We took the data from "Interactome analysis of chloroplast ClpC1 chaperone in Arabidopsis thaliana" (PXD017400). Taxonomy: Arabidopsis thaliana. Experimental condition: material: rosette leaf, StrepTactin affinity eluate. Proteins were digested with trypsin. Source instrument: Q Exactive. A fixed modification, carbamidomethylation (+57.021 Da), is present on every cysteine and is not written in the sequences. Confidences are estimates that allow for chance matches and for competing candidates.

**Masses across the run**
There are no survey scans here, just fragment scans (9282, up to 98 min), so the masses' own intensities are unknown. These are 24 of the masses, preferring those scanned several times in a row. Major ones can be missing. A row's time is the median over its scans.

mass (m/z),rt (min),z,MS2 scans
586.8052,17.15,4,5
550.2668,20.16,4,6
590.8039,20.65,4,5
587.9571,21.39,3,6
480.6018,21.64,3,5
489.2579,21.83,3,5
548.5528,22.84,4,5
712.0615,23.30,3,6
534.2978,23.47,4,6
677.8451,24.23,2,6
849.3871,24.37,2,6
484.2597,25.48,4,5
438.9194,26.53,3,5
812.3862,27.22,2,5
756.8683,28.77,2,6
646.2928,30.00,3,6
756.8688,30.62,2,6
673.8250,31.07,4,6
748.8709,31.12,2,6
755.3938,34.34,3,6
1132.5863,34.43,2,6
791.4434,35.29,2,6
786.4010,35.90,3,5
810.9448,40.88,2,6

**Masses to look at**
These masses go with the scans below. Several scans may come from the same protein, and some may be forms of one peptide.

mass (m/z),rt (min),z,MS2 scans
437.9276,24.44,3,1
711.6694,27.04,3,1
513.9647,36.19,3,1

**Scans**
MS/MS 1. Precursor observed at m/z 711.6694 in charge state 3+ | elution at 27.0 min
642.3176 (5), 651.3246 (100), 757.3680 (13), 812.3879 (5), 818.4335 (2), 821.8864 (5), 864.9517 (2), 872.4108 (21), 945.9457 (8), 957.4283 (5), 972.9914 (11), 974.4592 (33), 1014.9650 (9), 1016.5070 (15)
Assigned peaks: 642.3176 y12-H2O++ | 651.3246 y12++ | 757.3680 y14++ | 818.4335 y8 | 821.8864 y15++ | 872.4108 y16++ | 945.9457 y17++ | 974.4592 y18++
Suggested sequence: NAGFTEPDPRDDLSGTDVAR (probable)
Protein: Bifunctional aspartokinase/homoserine dehydrogenase 2, chloroplastic (AKHSDH2, O81852)

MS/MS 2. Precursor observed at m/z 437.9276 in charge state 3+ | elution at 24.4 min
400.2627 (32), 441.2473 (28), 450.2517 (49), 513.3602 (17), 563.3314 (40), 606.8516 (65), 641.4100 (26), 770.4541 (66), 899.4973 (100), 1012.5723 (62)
Assigned peaks: 400.2627 y3 | 441.2473 y7-H2O++ | 450.2517 y7++ | 563.3314 y9++ | 606.8516 y10++ | 641.4100 y5 | 770.4541 y6 | 899.4973 y7 | 1012.5723 y8
Suggested sequence: VSLLEEQIKPR (secure)
Protein: RNA cytidine acetyltransferase 1 (At1g10490, Q9XIK4)

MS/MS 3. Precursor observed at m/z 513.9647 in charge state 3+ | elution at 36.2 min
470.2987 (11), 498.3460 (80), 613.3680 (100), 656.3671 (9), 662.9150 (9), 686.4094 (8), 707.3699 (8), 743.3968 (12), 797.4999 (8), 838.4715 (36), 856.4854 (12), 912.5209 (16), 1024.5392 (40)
Assigned peaks: 470.2987 internal LKLD | 498.3460 y4 | 613.3680 y5 | 743.3968 b7 | 797.4999 y7 | 838.4715 b8-H2O | 856.4854 b8 | 912.5209 y8 | 1024.5392 b10-H2O
Suggested sequence: ESGLKLDLADLPIR (probable)
Protein: Bifunctional aspartokinase/homoserine dehydrogenase 2, chloroplastic (AKHSDH2, O81852)

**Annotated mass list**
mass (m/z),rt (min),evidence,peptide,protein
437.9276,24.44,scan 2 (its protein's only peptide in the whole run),VSLLEEQIKPR,At1g10490 (rests on one peptide)
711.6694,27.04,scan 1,NAGFTEPDPRDDLSGTDVAR,AKHSDH2
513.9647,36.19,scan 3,ESGLKLDLADLPIR,AKHSDH2

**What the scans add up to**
- Scans 1 and 3: 2 peptides of Bifunctional aspartokinase/homoserine dehydrogenase 2, chloroplastic (AKHSDH2, O81852). These scans cover residues 756-775 and 783-796 of its 916 residues.